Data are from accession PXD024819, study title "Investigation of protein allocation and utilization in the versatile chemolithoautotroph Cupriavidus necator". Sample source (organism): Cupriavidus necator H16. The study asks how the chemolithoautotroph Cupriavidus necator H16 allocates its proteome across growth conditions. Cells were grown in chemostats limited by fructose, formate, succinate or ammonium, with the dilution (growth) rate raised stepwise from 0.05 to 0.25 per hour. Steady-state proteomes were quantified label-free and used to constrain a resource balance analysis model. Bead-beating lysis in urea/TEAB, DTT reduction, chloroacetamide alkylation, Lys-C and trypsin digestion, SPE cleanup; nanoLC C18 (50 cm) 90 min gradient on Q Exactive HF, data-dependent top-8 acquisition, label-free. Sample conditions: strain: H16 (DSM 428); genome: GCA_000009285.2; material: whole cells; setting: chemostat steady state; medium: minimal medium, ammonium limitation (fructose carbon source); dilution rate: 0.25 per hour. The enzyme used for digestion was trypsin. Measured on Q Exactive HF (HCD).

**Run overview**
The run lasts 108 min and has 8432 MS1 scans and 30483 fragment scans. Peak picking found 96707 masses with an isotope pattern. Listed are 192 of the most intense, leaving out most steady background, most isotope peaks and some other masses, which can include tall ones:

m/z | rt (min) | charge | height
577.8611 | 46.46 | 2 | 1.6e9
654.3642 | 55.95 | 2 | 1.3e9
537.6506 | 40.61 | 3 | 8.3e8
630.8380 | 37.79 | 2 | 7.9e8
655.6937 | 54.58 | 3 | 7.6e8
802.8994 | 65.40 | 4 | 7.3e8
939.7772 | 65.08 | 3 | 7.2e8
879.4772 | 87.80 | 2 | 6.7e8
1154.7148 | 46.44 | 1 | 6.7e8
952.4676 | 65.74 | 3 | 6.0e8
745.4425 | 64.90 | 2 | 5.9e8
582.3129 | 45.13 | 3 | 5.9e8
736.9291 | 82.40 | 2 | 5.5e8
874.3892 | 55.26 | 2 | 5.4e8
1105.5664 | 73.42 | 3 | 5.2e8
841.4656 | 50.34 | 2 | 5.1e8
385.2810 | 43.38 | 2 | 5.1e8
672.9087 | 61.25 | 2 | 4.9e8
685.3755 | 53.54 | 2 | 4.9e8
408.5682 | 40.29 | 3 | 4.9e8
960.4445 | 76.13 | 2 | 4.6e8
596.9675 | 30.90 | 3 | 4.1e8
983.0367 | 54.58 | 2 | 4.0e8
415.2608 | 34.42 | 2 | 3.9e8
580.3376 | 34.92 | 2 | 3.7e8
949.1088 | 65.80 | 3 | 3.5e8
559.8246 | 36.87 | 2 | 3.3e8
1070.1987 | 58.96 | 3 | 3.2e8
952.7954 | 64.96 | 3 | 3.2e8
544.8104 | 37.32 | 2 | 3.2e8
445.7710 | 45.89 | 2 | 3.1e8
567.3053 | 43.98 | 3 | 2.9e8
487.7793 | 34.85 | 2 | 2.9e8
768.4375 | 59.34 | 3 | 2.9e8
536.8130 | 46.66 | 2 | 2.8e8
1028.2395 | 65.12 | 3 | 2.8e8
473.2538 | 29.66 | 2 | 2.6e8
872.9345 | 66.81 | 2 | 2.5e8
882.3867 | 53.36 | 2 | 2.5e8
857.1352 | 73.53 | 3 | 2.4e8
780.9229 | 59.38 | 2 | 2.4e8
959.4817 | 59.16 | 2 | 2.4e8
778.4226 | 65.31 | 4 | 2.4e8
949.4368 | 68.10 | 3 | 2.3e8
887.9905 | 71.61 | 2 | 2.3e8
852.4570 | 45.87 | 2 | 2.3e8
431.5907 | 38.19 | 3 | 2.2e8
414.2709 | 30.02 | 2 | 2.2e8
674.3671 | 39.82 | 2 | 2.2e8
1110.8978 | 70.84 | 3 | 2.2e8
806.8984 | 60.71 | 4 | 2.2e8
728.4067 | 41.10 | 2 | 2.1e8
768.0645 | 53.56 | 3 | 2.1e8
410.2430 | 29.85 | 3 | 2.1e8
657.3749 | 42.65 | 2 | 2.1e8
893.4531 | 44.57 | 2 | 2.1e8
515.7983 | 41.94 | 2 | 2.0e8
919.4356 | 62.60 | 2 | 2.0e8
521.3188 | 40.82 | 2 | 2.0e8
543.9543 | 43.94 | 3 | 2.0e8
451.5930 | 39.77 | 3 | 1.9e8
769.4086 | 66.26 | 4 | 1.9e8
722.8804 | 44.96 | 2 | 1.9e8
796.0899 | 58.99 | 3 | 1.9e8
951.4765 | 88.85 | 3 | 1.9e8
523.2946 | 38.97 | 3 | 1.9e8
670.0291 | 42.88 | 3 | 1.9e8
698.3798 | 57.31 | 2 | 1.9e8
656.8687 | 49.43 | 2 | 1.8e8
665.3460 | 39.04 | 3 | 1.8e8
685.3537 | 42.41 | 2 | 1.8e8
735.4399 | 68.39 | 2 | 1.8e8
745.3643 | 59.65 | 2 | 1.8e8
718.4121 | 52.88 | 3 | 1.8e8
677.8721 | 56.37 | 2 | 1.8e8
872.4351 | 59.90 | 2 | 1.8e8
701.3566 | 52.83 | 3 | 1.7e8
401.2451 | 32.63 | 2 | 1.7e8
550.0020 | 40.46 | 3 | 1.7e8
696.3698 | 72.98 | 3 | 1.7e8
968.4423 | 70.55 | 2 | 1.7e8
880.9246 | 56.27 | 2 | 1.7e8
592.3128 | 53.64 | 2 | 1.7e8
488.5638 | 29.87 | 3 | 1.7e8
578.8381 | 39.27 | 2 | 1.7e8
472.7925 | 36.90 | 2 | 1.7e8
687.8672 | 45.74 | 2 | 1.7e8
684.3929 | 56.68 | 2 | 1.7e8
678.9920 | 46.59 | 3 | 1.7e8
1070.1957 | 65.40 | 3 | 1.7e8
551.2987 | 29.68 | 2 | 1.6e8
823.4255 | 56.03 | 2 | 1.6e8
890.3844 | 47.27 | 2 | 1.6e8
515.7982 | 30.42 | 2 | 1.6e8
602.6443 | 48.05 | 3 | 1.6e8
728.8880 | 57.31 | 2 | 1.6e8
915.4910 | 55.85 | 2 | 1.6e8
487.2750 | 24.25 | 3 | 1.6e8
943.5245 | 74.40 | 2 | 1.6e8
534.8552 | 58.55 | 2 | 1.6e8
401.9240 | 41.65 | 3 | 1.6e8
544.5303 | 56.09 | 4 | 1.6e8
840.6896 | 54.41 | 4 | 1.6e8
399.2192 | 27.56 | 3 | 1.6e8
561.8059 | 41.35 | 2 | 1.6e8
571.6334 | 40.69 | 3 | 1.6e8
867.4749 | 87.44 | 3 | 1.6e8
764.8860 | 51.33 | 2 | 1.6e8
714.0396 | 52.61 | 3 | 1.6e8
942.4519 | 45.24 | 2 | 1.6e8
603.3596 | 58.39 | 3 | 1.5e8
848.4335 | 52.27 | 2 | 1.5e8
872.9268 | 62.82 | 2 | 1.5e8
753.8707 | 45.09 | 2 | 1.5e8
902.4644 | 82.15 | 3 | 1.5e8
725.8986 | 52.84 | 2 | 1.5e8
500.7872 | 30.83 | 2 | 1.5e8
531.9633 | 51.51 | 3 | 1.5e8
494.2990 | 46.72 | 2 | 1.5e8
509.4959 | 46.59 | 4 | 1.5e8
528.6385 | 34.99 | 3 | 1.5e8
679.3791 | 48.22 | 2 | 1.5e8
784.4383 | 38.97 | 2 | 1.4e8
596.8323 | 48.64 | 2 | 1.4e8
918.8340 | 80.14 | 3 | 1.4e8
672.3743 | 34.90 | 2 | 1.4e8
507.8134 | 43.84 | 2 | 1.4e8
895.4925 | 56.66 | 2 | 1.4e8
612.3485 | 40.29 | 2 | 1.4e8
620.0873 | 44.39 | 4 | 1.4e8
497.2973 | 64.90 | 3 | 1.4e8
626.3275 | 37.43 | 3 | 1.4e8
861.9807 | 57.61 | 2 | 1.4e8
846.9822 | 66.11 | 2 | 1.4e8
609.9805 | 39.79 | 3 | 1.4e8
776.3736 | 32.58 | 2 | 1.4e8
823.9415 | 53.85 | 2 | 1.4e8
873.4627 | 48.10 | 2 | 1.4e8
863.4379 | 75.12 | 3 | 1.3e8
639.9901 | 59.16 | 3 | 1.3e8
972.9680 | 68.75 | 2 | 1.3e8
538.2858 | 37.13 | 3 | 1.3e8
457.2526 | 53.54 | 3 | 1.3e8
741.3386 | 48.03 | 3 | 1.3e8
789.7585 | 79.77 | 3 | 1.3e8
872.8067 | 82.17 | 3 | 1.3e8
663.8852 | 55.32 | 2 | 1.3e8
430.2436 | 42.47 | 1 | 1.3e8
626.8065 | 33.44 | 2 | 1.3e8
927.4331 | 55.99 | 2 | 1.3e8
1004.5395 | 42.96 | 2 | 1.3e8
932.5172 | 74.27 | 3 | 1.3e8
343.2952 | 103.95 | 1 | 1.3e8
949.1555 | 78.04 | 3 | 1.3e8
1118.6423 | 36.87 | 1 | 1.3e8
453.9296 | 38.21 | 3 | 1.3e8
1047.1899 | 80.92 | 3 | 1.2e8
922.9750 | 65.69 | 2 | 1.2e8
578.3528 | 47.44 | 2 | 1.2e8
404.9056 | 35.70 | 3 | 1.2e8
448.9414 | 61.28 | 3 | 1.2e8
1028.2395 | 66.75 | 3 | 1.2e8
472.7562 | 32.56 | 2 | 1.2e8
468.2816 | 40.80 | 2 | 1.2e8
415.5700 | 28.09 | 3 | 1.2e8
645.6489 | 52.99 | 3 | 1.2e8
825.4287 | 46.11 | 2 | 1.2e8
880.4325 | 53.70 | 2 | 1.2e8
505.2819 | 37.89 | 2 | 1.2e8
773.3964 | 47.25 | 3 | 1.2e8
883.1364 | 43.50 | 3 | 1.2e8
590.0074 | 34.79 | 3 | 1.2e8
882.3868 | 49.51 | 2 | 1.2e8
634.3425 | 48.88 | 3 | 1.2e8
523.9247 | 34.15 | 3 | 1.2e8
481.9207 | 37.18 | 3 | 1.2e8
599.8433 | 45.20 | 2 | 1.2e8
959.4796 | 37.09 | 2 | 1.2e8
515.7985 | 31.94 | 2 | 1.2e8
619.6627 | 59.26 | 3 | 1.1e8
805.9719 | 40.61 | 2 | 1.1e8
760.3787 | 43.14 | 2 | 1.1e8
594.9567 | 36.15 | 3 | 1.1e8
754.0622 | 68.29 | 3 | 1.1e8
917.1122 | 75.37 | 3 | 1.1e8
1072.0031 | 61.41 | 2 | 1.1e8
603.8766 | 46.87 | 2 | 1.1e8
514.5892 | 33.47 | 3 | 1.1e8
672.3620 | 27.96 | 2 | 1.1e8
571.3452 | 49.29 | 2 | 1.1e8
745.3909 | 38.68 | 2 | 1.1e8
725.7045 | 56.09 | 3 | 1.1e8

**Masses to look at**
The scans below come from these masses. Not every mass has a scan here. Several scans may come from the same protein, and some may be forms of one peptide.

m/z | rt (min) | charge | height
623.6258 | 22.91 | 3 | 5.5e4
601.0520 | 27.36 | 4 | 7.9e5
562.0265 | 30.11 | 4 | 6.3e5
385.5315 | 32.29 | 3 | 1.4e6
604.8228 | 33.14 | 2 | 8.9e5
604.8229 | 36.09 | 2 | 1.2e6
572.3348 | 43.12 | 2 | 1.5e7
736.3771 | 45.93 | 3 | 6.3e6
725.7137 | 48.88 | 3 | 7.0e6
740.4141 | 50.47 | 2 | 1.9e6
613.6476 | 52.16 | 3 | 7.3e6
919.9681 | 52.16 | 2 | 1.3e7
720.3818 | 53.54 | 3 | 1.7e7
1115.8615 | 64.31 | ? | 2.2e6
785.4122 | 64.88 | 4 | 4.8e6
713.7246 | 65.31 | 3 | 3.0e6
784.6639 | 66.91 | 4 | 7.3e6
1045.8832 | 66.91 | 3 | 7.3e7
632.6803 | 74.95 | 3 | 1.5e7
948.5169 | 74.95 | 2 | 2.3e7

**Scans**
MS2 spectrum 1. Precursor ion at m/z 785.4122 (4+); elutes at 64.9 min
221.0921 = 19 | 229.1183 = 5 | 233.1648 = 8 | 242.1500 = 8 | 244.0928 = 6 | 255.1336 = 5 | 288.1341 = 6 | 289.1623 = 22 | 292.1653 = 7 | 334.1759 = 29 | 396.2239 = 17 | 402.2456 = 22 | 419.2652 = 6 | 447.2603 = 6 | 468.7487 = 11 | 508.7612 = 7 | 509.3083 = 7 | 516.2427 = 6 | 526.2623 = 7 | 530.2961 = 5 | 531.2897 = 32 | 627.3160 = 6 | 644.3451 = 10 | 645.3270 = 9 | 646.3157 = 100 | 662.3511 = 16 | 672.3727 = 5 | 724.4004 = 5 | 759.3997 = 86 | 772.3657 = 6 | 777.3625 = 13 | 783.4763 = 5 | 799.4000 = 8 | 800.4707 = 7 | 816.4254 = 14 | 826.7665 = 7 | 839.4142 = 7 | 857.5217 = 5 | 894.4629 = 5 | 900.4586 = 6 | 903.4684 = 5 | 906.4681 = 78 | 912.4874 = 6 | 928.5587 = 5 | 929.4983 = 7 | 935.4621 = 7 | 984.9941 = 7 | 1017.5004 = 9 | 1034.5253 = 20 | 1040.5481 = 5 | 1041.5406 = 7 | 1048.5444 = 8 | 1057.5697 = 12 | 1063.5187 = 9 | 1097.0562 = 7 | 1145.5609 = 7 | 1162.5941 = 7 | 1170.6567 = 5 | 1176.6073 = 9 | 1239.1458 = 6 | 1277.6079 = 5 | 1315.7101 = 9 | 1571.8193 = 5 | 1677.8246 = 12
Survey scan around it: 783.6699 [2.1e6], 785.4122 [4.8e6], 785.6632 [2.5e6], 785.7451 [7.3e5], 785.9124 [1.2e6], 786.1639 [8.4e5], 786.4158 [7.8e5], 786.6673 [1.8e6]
Peptide matches:
1. YGLLTNPGLQIYKPW(kyn)LDQQFIDELGGR - strong, 85%
2. something unlisted - very weak, 15%
Fragment assignments: y3 (289.1623), y4 (402.2456), y5 (531.2897), y6 (646.3157), y8 (906.4681), y9 (1034.5253), y10 (1162.5941), y11 (1277.6079), y14 (1677.8246), y14^2 (839.4142), y15^2 (903.4684), y16^2 (984.9941), y17^2 (1041.5406), y21^2 (1239.1458), b2 (221.0921), b3 (334.1759), b4 (447.2603), b6 (662.3511), b7 (759.3997), b8 (816.4254), b10 (1057.5697), b11 (1170.6567), y9-17 (1017.5004), y9-18^2 (508.7612), y10-17 (1145.5609), y15-18^2 (894.4629), y18-17^2 (1097.0562), b5-18 (530.2961), b6-18 (644.3451), b6-17 (645.3270), b8-17 (799.4000), b9-17 (912.4874), b10-17 (1040.5481), b12-18 (1315.7101), a4 (419.2652), int(LD) (229.1183), int(LQ) (242.1500), int(DQ) (244.0928), int(PW(kyn)) (288.1341), int(YK) (292.1653), int(PGLQ) (396.2239), int(PGLQI) (509.3083), int(PW(kyn)LD) (516.2427), int(PGLQIY) (672.3727), int(PW(kyn)LDQQ) (772.3657)

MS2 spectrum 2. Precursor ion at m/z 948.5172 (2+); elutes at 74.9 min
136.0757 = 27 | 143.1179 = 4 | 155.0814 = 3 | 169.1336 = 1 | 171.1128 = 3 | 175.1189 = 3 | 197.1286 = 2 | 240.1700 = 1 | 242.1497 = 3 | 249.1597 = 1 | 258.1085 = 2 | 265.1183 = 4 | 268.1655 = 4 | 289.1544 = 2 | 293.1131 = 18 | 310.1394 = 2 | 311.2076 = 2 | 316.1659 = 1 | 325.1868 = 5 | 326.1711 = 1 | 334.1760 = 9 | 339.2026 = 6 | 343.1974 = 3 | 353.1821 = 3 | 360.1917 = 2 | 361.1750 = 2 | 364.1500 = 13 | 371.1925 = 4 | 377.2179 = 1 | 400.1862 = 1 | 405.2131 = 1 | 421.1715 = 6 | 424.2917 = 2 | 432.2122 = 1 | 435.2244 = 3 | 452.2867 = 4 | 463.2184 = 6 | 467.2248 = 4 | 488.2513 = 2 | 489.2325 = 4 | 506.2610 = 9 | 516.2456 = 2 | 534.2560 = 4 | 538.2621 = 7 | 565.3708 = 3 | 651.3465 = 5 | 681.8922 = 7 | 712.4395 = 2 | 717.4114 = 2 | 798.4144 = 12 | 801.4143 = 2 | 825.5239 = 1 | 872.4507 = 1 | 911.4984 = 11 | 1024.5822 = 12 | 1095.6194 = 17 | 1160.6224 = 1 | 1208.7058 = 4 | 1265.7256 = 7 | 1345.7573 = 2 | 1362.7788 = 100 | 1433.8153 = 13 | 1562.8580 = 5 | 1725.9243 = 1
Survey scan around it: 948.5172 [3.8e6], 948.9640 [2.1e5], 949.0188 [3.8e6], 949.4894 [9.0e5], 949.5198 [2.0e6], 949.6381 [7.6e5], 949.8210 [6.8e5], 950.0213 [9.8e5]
Peptide matches:
1. GIYEAPGLALLFIAYER - very strong, 99%
Fragment assignments: y1 (175.1189), y3 (467.2248), y4 (538.2621), y5 (651.3465), y6 (798.4144), y7 (911.4984), y8 (1024.5822), y9 (1095.6194), y10 (1208.7058), y11 (1265.7256), y12 (1362.7788), y12^2 (681.8922), y13 (1433.8153), y13^2 (717.4114), y14 (1562.8580), y15 (1725.9243), b2 (171.1128), b3 (334.1760), b4 (463.2184), b5 (534.2560), b8 (801.4143), b9 (872.4507), y12-17 (1345.7573), b3-18 (316.1659), b5-18 (516.2456), a2 (143.1179), a4 (435.2244), a5 (506.2610), int(PG) (155.0814), int(GLA) (242.1497), int(YE-28) (265.1183), int(PGL) (268.1655), int(YE) (293.1131), int(APGL) (339.2026), int(YEA) (364.1500), int(PGLAL) (452.2867), int(PGLALL) (565.3708), Imm-Y (136.0757)

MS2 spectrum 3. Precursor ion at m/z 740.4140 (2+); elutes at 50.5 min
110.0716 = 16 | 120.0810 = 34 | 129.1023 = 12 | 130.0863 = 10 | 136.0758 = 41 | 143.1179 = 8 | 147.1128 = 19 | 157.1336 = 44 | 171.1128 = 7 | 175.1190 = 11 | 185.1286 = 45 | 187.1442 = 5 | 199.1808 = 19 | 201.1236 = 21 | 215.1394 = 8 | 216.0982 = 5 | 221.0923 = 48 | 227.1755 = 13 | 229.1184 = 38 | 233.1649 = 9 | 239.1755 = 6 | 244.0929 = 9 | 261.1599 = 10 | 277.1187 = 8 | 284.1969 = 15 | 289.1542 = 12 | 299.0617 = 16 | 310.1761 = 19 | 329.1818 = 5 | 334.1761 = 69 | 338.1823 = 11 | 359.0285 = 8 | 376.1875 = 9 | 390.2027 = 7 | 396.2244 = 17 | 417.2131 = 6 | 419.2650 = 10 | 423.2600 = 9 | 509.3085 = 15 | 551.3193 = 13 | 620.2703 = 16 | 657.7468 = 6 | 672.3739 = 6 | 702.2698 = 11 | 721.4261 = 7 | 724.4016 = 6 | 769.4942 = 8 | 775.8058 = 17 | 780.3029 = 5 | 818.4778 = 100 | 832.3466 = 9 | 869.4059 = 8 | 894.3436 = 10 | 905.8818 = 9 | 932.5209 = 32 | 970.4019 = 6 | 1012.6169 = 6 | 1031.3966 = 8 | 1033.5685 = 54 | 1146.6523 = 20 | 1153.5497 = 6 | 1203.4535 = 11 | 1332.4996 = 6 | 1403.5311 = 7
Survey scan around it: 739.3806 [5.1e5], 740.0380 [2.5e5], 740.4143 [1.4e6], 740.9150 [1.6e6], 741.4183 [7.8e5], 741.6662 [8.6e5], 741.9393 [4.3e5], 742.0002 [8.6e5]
Peptide matches:
1. YGLLTNPGLQIYK - very strong, 99%
Fragment assignments: y1 (147.1128), y2 (310.1761), y3 (423.2600), y4 (551.3193), y6 (721.4261), y7 (818.4778), y8 (932.5209), y9 (1033.5685), y10 (1146.6523), b2 (221.0923), b3 (334.1761), y1-18 (129.1023), y1-17 (130.0863), int(GL-28) (143.1179), int(GL) (171.1128), int(LT-28) (187.1442), int(LL-28) (199.1808), int(LT) (215.1394), int(TN) (216.0982), int(LL) (227.1755), int(GLL) (284.1969), int(LTN) (329.1818), int(PGLQ) (396.2244), int(PGLQI) (509.3085), int(PGLQIY) (672.3739), Imm-Y (136.0758)

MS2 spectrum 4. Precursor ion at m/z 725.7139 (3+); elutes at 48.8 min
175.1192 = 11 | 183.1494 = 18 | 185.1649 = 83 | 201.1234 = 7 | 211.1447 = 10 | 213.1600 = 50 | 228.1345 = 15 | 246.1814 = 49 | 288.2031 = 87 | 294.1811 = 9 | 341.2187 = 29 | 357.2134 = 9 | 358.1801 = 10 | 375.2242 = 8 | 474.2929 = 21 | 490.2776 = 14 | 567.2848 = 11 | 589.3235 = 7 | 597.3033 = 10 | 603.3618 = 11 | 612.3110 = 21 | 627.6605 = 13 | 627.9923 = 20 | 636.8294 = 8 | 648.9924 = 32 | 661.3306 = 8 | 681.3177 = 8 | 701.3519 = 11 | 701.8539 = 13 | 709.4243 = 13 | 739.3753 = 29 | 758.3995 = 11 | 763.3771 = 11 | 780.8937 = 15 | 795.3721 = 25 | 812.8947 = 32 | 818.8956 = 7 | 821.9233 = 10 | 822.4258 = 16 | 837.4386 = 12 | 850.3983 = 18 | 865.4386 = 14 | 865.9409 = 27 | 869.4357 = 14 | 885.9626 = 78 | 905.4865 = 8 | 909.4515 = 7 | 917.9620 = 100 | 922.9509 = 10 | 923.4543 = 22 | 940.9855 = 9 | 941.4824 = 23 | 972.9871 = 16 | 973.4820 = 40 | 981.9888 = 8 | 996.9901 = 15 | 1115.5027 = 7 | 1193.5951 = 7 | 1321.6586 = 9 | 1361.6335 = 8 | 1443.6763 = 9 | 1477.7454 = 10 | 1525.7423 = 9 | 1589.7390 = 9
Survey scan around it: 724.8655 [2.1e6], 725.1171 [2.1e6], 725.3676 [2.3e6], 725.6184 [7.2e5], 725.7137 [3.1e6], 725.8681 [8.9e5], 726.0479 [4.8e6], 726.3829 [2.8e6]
Peptide matches:
1. IVQPIM(ox)GVQFWRDDVEVK - very strong, 99%
Fragment assignments: y2 (246.1814), y3 (375.2242), y4 (474.2929), y5 (589.3235), y9 (1193.5951), y9^2 (597.3033), y10 (1321.6586), y10^2 (661.3306), y12 (1477.7454), y12^2 (739.3753), y13^2 (812.8947), y14^2 (869.4357), y15^2 (917.9620), y15^3 (612.3110), y16^2 (981.9888), b2 (213.1600), b3 (341.2187), y3-18 (357.2134), y11-18^2 (701.8539), y13-64^2 (780.8937), y14-64^2 (837.4386), y15-64^2 (885.9626), y15-17^2 (909.4515), y16-18^2 (972.9871), y16-17^2 (973.4820), a2 (185.1649), int(PI-28) (183.1494), int(PI) (211.1447), int(VQ) (228.1345), int(PIM(ox)) (358.1801)

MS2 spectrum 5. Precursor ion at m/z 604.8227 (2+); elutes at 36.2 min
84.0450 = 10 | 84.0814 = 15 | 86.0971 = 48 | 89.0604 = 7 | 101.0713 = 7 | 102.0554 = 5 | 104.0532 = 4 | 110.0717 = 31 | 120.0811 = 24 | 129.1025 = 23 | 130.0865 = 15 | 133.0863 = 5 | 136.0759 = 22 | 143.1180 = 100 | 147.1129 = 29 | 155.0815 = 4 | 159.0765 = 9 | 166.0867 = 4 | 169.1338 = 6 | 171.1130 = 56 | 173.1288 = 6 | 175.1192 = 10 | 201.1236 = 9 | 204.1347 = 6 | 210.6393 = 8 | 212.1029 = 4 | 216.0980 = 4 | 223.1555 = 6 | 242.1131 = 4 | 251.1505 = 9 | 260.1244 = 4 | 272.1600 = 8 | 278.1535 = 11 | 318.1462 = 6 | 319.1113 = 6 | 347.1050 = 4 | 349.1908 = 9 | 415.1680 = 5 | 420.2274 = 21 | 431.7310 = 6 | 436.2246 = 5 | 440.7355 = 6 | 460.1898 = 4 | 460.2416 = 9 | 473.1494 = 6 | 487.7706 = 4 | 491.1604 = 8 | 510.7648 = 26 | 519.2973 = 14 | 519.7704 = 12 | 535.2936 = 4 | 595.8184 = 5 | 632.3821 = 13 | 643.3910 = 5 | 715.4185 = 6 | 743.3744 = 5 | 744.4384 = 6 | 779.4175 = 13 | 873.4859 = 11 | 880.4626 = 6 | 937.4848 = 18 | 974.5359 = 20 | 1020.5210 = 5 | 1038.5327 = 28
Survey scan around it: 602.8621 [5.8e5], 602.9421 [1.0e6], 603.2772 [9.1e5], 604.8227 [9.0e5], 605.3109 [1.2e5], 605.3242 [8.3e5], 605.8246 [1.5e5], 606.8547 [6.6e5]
Peptide matches:
1. AVTGTM(ox)LVAAMK - very strong, 99%
Fragment assignments: y1 (147.1129), y2 (278.1535), y3 (349.1908), y4 (420.2274), y5 (519.2973), y6 (632.3821), y7 (779.4175), y8 (880.4626), y8^2 (440.7355), y9 (937.4848), y10 (1038.5327), y10^2 (519.7704), b2 (171.1130), b3 (272.1600), y1-18 (129.1025), y1-17 (130.0865), y7-64 (715.4185), y8-18^2 (431.7310), y9-64 (873.4859), y9-18^2 (460.2416), y10-64 (974.5359), y10-18 (1020.5210), y10-64^2 (487.7706), y10-18^2 (510.7648), a2 (143.1180), parent-18^2 (595.8184), int(TG) (159.0765), int(VT-28) (173.1288), int(VT) (201.1236), int(TGT-18) (242.1131), int(TGT) (260.1244), Imm-K-17 (84.0814), Imm-L/I (86.0971), Imm-M (104.0532)

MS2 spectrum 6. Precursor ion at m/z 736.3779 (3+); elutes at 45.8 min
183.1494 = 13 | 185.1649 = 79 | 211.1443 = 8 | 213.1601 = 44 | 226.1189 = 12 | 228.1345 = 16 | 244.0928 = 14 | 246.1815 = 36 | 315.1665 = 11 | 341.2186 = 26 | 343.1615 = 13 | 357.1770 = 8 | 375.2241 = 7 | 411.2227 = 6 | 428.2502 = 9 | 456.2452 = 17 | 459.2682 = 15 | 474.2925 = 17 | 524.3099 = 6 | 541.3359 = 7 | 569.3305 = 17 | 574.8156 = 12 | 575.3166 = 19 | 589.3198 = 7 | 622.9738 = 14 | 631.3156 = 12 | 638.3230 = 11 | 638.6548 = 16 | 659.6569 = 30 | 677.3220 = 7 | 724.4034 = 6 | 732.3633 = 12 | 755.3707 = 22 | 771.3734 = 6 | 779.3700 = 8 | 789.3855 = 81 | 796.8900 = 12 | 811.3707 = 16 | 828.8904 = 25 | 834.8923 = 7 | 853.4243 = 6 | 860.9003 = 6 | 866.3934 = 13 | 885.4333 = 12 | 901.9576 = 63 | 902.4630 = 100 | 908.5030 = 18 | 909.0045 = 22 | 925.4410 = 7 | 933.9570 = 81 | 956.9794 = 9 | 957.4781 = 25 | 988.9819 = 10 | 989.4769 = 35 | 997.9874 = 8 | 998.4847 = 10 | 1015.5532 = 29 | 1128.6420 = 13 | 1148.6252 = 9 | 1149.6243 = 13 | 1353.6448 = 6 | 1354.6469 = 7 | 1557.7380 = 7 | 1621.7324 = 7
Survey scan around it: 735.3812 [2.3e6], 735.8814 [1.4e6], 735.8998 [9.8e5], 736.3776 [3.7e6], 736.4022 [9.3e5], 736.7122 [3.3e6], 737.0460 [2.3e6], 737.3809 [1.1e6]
Against scan 4, this peptide measures about 31.99 Da heavier. The peaks in common include scan 4's b2, b3, y2, y3, y4 and y5. Shifted by that mass, divided by the ion's charge: that scan's y10 to 1353.6448, y10^2 to 677.3220, y12^2 to 755.3707, y13^2 to 828.8904, y14^2 to 885.4333.
Peptide matches:
1. IVQPIM(ox)GVQFW(diox)RDDVEVK - strong, 85%
2. something unlisted - very weak, 15%
Fragment assignments: y2 (246.1815), y3 (375.2241), y4 (474.2925), y5 (589.3198), y10 (1353.6448), y10^2 (677.3220), y12^2 (755.3707), y13^2 (828.8904), y14^2 (885.4333), y15^2 (933.9570), y15^3 (622.9738), y16^2 (997.9874), b2 (213.1601), b3 (341.2186), y13-64^2 (796.8900), y15-64^2 (901.9576), y15-17^2 (925.4410), y16-18^2 (988.9819), y16-17^2 (989.4769), a2 (185.1649), y15-64^2+i (902.4630), y16^2+i (998.4847), y10+i (1354.6469)

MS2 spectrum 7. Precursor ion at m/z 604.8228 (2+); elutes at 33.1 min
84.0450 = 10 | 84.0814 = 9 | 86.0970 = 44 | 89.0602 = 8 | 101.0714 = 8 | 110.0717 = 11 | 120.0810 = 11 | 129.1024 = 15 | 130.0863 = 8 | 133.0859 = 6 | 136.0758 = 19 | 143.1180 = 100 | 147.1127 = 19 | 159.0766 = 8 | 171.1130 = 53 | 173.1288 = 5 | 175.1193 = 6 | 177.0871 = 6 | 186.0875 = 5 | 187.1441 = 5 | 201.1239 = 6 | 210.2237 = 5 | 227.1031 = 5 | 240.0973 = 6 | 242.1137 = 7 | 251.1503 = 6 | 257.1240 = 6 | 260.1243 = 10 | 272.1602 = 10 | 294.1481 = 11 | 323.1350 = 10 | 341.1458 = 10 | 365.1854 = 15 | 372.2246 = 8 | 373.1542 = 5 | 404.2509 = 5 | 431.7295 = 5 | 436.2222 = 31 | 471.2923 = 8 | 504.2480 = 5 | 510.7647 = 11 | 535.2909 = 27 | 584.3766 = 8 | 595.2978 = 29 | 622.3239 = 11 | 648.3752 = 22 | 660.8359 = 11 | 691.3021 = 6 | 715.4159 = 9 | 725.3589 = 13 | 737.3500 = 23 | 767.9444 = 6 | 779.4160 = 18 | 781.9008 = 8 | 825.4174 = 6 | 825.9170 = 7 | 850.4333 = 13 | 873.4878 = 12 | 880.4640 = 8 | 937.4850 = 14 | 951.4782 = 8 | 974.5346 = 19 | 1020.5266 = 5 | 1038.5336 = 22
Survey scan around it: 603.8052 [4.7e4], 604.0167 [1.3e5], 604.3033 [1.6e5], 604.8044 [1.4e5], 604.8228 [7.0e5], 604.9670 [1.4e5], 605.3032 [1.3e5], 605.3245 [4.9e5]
Same precursor as scan 5, but 3 min earlier. A modification may sit on another residue here, which would move the fragments between the two sites. The peaks in common include that scan's b2, b3, y1, y7, y8, y9 and y10.
Peptide matches:
1. AVTGTMLVAAM(ox)K - very strong, 99%
Fragment assignments: y1 (147.1127), y2 (294.1481), y3 (365.1854), y4 (436.2222), y5 (535.2909), y6 (648.3752), y7 (779.4160), y8 (880.4640), y9 (937.4850), y10 (1038.5336), b2 (171.1130), b3 (272.1602), y1-18 (129.1024), y1-17 (130.0863), y4-64 (372.2246), y5-64 (471.2923), y6-64 (584.3766), y7-64 (715.4159), y8-18^2 (431.7295), y9-64 (873.4878), y10-64 (974.5346), y10-18 (1020.5266), y10-18^2 (510.7647), a2 (143.1180), int(TG) (159.0766), int(VT-28) (173.1288), int(VT) (201.1239), int(TGT-18) (242.1137), int(TGT) (260.1243), Imm-K-17 (84.0814), Imm-L/I (86.0970)

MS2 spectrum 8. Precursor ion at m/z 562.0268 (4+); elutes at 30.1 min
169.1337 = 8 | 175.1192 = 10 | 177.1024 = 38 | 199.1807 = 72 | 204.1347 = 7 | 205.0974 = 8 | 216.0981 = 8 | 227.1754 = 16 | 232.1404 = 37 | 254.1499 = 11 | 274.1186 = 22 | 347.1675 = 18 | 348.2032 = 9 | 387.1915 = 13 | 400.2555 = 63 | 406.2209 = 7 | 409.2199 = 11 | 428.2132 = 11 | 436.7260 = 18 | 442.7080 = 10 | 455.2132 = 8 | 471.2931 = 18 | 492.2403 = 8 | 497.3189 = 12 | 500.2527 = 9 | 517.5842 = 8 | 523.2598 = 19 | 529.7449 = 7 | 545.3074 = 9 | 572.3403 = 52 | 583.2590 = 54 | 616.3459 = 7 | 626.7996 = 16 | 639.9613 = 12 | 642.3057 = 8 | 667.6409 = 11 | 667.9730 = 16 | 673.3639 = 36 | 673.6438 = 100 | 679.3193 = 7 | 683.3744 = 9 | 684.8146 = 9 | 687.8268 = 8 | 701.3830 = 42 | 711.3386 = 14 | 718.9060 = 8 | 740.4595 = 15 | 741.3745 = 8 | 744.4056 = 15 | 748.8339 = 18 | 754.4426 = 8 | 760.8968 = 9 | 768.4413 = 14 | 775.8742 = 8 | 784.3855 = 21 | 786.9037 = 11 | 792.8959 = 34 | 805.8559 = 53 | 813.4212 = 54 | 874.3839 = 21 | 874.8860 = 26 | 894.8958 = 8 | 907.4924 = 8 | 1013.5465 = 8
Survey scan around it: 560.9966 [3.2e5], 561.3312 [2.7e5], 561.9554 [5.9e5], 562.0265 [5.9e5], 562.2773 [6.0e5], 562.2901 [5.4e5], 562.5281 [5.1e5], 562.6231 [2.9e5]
Peptide matches:
1. LITGIHNEDTIEQYRDN(deam)GR - very strong, 99%
Fragment assignments: y1 (175.1192), y2 (232.1404), y3 (347.1675), y7^2 (455.2132), y10^2 (626.7996), y12^2 (748.8339), y13^2 (805.8559), y14^2 (874.3839), y14^3 (583.2590), y16^3 (639.9613), y17^3 (673.6438), y18^3 (711.3386), b2 (227.1754), a2 (199.1807), int(TGIH) (409.2199), y14^2+i (874.8860)

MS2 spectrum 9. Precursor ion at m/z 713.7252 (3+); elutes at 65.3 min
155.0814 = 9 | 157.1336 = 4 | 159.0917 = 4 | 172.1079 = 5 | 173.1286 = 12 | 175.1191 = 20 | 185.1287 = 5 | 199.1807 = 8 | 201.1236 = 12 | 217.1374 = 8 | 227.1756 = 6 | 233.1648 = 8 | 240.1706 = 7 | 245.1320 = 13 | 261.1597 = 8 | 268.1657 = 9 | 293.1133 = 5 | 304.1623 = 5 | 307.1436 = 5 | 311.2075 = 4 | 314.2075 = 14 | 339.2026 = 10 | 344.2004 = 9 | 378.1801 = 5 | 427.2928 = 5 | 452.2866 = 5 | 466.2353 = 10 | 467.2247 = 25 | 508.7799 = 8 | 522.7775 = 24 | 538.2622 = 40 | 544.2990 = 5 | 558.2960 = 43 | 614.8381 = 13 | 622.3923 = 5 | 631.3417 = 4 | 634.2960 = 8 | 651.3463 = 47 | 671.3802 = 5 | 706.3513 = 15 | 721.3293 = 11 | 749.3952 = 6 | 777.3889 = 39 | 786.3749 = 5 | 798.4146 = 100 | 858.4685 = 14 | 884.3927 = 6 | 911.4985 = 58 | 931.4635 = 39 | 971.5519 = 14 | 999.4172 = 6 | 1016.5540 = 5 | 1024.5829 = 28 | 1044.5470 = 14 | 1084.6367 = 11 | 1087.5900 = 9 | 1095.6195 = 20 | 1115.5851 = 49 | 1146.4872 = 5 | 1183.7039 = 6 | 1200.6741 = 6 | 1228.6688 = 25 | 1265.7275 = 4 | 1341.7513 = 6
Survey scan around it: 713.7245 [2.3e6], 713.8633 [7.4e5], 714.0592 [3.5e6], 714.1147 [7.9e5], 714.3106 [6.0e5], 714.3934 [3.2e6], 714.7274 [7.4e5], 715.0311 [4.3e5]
Compared with scan 2, this peptide measures about 243.13 Da heavier. The peaks in common include scan 2's y3, y4, y5, y6, y7, y8, y9 and y11. Shifted by that mass: that scan's b4 to 706.3513 (b6 here), b5 to 777.3889 (b7 here), b8 to 1044.5470 (b10 here), b9 to 1115.5851 (b11 here).
Peptide matches:
1. SRGIYEAPGLALLFIAYER - very strong, 99%
Fragment assignments: y1 (175.1191), y2 (304.1623), y3 (467.2247), y4 (538.2622), y5 (651.3463), y6 (798.4146), y7 (911.4985), y8 (1024.5829), y9 (1095.6195), y11 (1265.7275), b6 (706.3513), b7 (777.3889), b9 (931.4635), b9^2 (466.2353), b10 (1044.5470), b10^2 (522.7775), b11 (1115.5851), b11^2 (558.2960), b12 (1228.6688), b12^2 (614.8381), b13 (1341.7513), b13^2 (671.3802), a7 (749.3952), a10 (1016.5540), a11 (1087.5900), a12 (1200.6741), int(PG) (155.0814), int(LA-28) (157.1336), int(LA) (185.1287), int(LL-28) (199.1807), int(LL) (227.1756), int(LF-28) (233.1648), int(LF) (261.1597), int(PGL) (268.1657), int(YE) (293.1133), int(APGL) (339.2026), int(PGLAL) (452.2866)

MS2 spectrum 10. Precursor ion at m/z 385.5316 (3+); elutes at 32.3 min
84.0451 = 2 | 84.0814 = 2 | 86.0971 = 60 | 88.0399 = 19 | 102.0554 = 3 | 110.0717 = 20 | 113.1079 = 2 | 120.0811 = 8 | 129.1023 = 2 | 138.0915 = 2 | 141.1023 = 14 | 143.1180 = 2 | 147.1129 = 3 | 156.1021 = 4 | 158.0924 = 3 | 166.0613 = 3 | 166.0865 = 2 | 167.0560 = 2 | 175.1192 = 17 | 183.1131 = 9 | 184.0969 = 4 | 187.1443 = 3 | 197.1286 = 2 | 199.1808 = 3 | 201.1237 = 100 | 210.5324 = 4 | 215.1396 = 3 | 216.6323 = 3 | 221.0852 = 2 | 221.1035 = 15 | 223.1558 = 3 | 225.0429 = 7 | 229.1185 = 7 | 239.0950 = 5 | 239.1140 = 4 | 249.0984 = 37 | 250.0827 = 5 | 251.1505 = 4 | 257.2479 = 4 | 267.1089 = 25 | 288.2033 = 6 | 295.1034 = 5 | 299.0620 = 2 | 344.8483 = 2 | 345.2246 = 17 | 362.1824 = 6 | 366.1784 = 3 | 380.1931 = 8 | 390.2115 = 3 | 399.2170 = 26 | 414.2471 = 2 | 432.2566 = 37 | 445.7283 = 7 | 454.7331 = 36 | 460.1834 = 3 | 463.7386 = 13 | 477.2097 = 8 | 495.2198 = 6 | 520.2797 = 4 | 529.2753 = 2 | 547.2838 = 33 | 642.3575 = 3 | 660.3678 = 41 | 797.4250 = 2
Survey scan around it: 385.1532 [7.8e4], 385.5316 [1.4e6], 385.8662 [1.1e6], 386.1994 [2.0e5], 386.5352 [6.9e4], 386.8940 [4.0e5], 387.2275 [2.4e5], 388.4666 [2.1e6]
Peptide matches:
1. DLEHLDSGIR - very strong, 99%
Fragment assignments: y1 (175.1192), y2 (288.2033), y3 (345.2246), y4 (432.2566), y4^2 (216.6323), y5 (547.2838), y6 (660.3678), y7 (797.4250), y7^2 (399.2170), y8^2 (463.7386), y9^2 (520.2797), b2 (229.1185), b4 (495.2198), y1-17 (158.0924), y4-18 (414.2471), y5-18 (529.2753), y6-18 (642.3575), y7-18^2 (390.2115), y8-18^2 (454.7331), b4-18 (477.2097), a1 (88.0399), a2 (201.1237), int(HL-28) (223.1558), int(EH-28) (239.1140), int(EH-18) (249.0984), int(HL) (251.1505), int(EH) (267.1089), int(LEH-18) (362.1824), int(HLD) (366.1784), int(LEH) (380.1931), Imm-E-18 (84.0451), Imm-L/I (86.0971), Imm-E (102.0554), Imm-H (110.0717)

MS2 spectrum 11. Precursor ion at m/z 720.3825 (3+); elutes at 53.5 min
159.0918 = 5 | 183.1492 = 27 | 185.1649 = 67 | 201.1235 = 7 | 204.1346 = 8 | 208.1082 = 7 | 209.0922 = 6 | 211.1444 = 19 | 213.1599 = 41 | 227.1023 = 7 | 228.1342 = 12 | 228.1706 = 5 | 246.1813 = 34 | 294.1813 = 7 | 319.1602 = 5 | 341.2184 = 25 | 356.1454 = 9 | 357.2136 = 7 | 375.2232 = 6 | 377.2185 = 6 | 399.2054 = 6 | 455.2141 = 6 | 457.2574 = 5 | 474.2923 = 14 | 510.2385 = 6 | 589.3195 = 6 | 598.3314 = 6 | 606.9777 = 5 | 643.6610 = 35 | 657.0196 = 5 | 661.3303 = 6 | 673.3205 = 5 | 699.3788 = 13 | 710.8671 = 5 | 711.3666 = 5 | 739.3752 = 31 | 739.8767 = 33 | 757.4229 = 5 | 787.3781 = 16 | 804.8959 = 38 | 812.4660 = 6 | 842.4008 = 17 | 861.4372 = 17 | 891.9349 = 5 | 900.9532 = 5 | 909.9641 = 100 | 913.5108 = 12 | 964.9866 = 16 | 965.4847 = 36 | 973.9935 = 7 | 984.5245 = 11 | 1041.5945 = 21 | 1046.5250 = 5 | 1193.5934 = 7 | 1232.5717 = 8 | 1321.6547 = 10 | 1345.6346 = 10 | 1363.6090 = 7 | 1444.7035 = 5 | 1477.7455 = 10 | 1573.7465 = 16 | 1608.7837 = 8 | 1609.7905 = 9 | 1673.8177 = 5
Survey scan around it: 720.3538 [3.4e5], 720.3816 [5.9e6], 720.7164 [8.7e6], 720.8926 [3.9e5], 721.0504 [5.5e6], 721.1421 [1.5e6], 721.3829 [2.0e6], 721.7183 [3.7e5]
Relative to scan 4, this peptide measures about 15.99 Da lighter. Shared peaks include scan 4's y3, y4, y5, y9, y10, y10^2, y12 and y12^2. Shifted by that mass, divided by the ion's charge: scan 4's y13^2 to 804.8959, y14^2 to 861.4372, y15^2 to 909.9641, y15^3 to 606.9777, y16^2 to 973.9935.
Peptide matches:
1. IVQPIMGVQFWRDDVEVK - very strong, 99%
Fragment assignments: y2 (246.1813), y3 (375.2232), y4 (474.2923), y5 (589.3195), y8 (1046.5250), y9 (1193.5934), y10 (1321.6547), y10^2 (661.3303), y11^2 (710.8671), y12 (1477.7455), y12^2 (739.3752), y13 (1608.7837), y13^2 (804.8959), y14^2 (861.4372), y15^2 (909.9641), y15^3 (606.9777), y16^2 (973.9935), b2 (213.1599), b3 (341.2184), y2-18 (228.1706), y3-18 (357.2136), y15-18^2 (900.9532), y16-18^2 (964.9866), y16-17^2 (965.4847), a2 (185.1649), int(PI-28) (183.1492), int(PI) (211.1444), int(VQ) (228.1342), int(PIMG) (399.2054), Imm-W (159.0918), y11^2+i (711.3666), y12^2+i (739.8767), y13+i (1609.7905)

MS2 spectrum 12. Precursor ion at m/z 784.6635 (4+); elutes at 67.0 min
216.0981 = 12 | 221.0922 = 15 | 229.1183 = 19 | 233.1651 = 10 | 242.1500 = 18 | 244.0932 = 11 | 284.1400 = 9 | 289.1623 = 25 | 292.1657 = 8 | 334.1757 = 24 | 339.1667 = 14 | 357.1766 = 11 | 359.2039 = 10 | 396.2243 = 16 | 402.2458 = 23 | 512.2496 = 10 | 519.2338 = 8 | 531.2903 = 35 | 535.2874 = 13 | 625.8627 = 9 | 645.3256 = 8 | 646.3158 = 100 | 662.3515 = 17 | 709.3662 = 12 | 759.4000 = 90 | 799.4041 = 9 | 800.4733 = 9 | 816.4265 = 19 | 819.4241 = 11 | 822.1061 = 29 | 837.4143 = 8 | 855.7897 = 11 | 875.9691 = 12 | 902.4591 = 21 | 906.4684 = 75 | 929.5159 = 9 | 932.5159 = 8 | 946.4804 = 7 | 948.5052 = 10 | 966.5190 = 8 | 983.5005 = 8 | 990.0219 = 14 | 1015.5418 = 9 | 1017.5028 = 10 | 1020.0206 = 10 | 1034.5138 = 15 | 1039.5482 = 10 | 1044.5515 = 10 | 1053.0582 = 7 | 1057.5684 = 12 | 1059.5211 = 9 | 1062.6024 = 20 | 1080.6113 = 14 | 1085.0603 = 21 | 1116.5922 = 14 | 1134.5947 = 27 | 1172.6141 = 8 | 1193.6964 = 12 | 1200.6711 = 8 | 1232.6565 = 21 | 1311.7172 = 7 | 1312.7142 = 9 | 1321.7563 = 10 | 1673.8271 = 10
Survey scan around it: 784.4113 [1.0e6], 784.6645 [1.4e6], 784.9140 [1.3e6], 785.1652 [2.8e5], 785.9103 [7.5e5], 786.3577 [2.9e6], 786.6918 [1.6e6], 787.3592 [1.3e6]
Peptide matches:
1. YGLLTNPGLQIYKPWLDQQFIDELGGR selected as M+1 - very strong, 99%
Fragment assignments: y3 (289.1623), y4 (402.2458), y5 (531.2903), y6 (646.3158), y8 (906.4684), y14 (1673.8271), y14^2 (837.4143), y17^2 (1039.5482), b2 (221.0922), b3 (334.1757), b6 (662.3515), b7 (759.4000), b8 (816.4265), b9 (929.5159), b10 (1057.5684), y9-17 (1017.5028), b6-17 (645.3256), b8-17 (799.4041), int(TN) (216.0981), int(LD) (229.1183), int(LQ) (242.1500), int(DQ) (244.0932), int(PW) (284.1400), int(YK) (292.1657), int(LDQ) (357.1766), int(PGLQ) (396.2243), int(PWLD) (512.2496)

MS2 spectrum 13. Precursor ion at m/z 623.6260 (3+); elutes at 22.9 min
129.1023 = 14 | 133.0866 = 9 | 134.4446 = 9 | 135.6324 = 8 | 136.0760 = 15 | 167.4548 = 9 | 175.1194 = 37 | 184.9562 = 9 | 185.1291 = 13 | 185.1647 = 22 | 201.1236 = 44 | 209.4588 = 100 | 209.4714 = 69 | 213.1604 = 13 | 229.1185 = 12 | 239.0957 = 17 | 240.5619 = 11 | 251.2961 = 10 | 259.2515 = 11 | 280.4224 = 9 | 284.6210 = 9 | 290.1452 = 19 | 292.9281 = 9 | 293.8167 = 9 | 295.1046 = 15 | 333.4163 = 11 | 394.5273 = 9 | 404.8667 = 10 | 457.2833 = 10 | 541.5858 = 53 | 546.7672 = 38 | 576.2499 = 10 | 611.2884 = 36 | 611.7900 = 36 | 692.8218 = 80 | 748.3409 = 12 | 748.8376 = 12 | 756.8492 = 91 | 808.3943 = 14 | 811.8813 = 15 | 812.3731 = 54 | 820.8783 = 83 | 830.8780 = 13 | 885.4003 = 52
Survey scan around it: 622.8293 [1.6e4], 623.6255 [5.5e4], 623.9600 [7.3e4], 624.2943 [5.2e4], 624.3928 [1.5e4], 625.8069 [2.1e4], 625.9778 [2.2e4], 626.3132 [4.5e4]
Peptide matches:
1. VEQQYETSITRDEDR - very strong, 99%
Fragment assignments: y1 (175.1194), y2 (290.1452), y9^2 (546.7672), y10^2 (611.2884), y11^2 (692.8218), y12^2 (756.8492), y13^2 (820.8783), y14^2 (885.4003), b2 (229.1185), y12-17^2 (748.3409), y13-17^2 (812.3731), a2 (201.1236), Imm-Y (136.0760), y10^2+i (611.7900), y12-17^2+i (748.8376)

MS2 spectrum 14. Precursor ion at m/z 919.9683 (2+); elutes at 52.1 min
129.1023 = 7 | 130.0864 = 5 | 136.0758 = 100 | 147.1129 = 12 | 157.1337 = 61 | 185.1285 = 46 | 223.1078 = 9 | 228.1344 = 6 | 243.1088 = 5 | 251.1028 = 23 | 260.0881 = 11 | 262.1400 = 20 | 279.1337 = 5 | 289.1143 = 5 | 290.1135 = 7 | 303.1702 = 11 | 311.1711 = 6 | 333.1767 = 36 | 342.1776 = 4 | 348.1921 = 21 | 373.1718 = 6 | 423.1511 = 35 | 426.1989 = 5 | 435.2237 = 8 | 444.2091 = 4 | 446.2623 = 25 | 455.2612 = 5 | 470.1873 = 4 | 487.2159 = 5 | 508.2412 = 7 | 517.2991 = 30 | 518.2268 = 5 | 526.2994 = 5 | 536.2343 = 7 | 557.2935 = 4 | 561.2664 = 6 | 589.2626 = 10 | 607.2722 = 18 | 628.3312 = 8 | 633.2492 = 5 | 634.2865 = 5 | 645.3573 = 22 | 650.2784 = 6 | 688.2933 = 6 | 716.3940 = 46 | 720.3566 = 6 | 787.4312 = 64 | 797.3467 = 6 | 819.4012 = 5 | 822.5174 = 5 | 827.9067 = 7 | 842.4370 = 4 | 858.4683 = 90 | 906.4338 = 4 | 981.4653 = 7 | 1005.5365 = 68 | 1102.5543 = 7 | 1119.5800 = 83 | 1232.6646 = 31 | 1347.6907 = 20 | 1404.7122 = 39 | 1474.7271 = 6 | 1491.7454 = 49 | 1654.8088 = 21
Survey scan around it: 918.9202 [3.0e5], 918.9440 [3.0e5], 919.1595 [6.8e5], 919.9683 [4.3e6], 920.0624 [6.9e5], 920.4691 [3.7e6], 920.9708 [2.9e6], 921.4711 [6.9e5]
Peptide matches:
1. AIYSGDLNFAAAQALADK - very strong, 99%
Fragment assignments: y1 (147.1129), y2 (262.1400), y3 (333.1767), y4 (446.2623), y5 (517.2991), y6 (645.3573), y7 (716.3940), y8 (787.4312), y9 (858.4683), y10 (1005.5365), y11 (1119.5800), y12 (1232.6646), y13 (1347.6907), y14 (1404.7122), y15 (1491.7454), y16 (1654.8088), y16^2 (827.9067), b2 (185.1285), b3 (348.1921), b4 (435.2237), b6 (607.2722), b7 (720.3566), b9 (981.4653), y1-18 (129.1023), y1-17 (130.0864), y6-17 (628.3312), y11-17 (1102.5543), y15-17 (1474.7271), y16-17^2 (819.4012), b6-18 (589.2626), a2 (157.1337), int(YS-28) (223.1078), int(LN) (228.1344), int(YS) (251.1028), int(SGD) (260.0881), int(AAAQ) (342.1776), int(SGDL) (373.1718), int(YSGD) (423.1511), Imm-Y (136.0758)

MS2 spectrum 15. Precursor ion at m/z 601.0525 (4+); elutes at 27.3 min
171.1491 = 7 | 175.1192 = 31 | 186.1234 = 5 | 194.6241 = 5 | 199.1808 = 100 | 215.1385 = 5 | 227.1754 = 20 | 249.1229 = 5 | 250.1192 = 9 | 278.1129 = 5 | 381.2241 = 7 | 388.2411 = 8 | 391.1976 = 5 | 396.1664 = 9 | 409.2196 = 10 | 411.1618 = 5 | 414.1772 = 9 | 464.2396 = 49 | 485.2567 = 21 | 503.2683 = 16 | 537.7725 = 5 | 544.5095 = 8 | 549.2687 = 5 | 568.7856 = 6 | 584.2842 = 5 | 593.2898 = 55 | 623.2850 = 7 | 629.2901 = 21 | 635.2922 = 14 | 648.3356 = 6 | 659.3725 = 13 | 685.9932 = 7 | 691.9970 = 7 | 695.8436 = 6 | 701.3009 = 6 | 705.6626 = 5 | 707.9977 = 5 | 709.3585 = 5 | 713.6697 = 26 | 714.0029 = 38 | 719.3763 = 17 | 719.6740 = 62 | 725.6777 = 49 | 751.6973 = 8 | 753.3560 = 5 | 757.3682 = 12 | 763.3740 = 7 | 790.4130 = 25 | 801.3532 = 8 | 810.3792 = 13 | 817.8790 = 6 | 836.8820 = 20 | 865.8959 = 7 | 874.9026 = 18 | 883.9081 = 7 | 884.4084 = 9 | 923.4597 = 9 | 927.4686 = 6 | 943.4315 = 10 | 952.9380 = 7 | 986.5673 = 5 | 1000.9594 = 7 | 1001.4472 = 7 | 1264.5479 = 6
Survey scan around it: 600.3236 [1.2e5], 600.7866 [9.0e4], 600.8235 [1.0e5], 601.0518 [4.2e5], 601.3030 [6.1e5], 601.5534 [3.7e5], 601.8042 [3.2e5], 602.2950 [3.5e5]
Compared with scan 8, the neutral mass is about 156.10 Da heavier. The peaks in common include that scan's b2 and y1. Shifted by that mass, divided by the ion's charge: scan 8's y2 to 388.2411 (y3 here), y3 to 503.2683 (y4 here), y13^2 to 883.9081 (y14^2 here), y14^3 to 635.2922 (y15^3 here), y16^3 to 691.9970 (y17^3 here).
Peptide matches:
1. LITGIHNEDTIEQYRDN(deam)GRR - moderate, 75%
2. something unlisted - very weak, 25%
Fragment assignments: y1 (175.1192), y3 (388.2411), y3^2 (194.6241), y4 (503.2683), y14^2 (883.9081), y15^3 (635.2922), y17^3 (691.9970), y18^3 (725.6777), y18^4 (544.5095), y19^3 (763.3740), b2 (227.1754), y4-18 (485.2567), y6-17 (757.3682), y11-18^2 (695.8436), y12-18^2 (753.3560), y13-18^2 (817.8790), y14-18^2 (874.9026), y15-18^2 (943.4315), a2 (199.1808), int(TGIH) (409.2196), y14^2+i (884.4084)

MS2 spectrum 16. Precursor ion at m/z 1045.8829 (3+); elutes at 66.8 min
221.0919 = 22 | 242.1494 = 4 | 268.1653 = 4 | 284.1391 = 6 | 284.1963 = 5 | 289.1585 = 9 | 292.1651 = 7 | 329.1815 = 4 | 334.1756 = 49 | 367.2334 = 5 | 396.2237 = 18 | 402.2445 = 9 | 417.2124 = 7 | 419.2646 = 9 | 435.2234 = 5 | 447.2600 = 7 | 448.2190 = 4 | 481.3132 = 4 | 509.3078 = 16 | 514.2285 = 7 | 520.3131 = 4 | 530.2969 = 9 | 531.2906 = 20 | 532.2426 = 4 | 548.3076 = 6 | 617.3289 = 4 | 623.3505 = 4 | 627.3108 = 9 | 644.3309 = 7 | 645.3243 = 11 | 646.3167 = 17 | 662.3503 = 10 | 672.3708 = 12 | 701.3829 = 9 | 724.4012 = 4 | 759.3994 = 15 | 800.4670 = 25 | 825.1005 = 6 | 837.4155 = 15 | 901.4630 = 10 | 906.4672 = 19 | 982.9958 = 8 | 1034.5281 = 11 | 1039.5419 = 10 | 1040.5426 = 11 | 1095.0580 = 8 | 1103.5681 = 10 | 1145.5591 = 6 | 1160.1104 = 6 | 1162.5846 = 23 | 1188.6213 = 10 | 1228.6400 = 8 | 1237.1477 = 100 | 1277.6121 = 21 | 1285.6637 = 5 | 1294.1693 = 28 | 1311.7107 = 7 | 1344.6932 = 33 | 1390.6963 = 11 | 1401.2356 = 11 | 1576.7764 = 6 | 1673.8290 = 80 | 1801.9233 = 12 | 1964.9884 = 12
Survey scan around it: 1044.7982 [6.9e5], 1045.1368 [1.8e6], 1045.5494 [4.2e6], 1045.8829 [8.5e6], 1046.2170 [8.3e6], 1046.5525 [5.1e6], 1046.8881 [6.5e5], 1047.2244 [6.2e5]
Peptide matches:
1. YGLLTNPGLQIYKPWLDQQFIDELGGR selected as M+1 - very strong, 99%
Fragment assignments: y3 (289.1585), y4 (402.2445), y5 (531.2906), y6 (646.3167), y8 (906.4672), y9 (1034.5281), y10 (1162.5846), y11 (1277.6121), y12 (1390.6963), y13 (1576.7764), y14 (1673.8290), y14^2 (837.4155), y15 (1801.9233), y15^2 (901.4630), y16 (1964.9884), y16^2 (982.9958), y17^2 (1039.5419), y18^2 (1103.5681), y19^2 (1160.1104), y21^2 (1237.1477), y22^2 (1294.1693), y23^2 (1344.6932), y24^2 (1401.2356), b2 (221.0919), b3 (334.1756), b4 (447.2600), b5 (548.3076), b6 (662.3503), b7 (759.3994), b20^2 (1188.6213), y10-17 (1145.5591), y18-17^2 (1095.0580), y21-17^2 (1228.6400), y22-17^2 (1285.6637), b5-18 (530.2969), b6-17 (645.3243), b10-17 (1040.5426), a4 (419.2646), a5 (520.3131), int(LQ) (242.1494), int(PGL) (268.1653), int(PW) (284.1391), int(GLL) (284.1963), int(YK) (292.1651), int(LTN) (329.1815), int(PGLQ) (396.2237), int(PGLQI) (509.3078), int(PGLQIY) (672.3708)

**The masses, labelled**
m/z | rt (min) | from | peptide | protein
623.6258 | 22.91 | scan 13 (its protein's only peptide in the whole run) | VEQQYETSITRDEDR | mcp (rests on one peptide)
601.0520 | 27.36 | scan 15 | LITGIHNEDTIEQYRDN(deam)GRR (uncertain) | argG, if the peptide is right
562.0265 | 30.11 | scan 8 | LITGIHNEDTIEQYRDN(deam)GR | argG
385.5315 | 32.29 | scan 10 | DLEHLDSGIR | argG
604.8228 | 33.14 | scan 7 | AVTGTMLVAAM(ox)K | argG
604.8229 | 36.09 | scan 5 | AVTGTM(ox)LVAAMK | argG
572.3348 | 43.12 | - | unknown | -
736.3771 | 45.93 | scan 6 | IVQPIM(ox)GVQFW(diox)RDDVEVK | argG
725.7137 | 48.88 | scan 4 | IVQPIM(ox)GVQFWRDDVEVK | argG
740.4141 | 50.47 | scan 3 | YGLLTNPGLQIYK | argG
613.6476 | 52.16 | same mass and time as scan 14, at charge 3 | AIYSGDLNFAAAQALADK | hisA
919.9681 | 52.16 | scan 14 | AIYSGDLNFAAAQALADK | hisA
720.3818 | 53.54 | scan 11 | IVQPIMGVQFWRDDVEVK | argG
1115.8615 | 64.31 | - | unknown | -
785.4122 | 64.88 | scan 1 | YGLLTNPGLQIYKPW(kyn)LDQQFIDELGGR | argG
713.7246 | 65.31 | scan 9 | SRGIYEAPGLALLFIAYER | argG
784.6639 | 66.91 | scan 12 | YGLLTNPGLQIYKPWLDQQFIDELGGR selected as M+1 | argG
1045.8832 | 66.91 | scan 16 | YGLLTNPGLQIYKPWLDQQFIDELGGR selected as M+1 | argG
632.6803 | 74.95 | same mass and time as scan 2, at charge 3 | GIYEAPGLALLFIAYER | argG
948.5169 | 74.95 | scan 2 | GIYEAPGLALLFIAYER | argG

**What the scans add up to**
- Scans 1, 2, 3, 4, 5, 6, 7, 8, 9, 10, 11, 12 and 16: 8 peptides of Argininosuccinate synthase (argG, Q0JY61). These scans cover residues 108-119, 143-169, 206-233 and 288-325 of its 441 residues. Scan 15 may belong here too.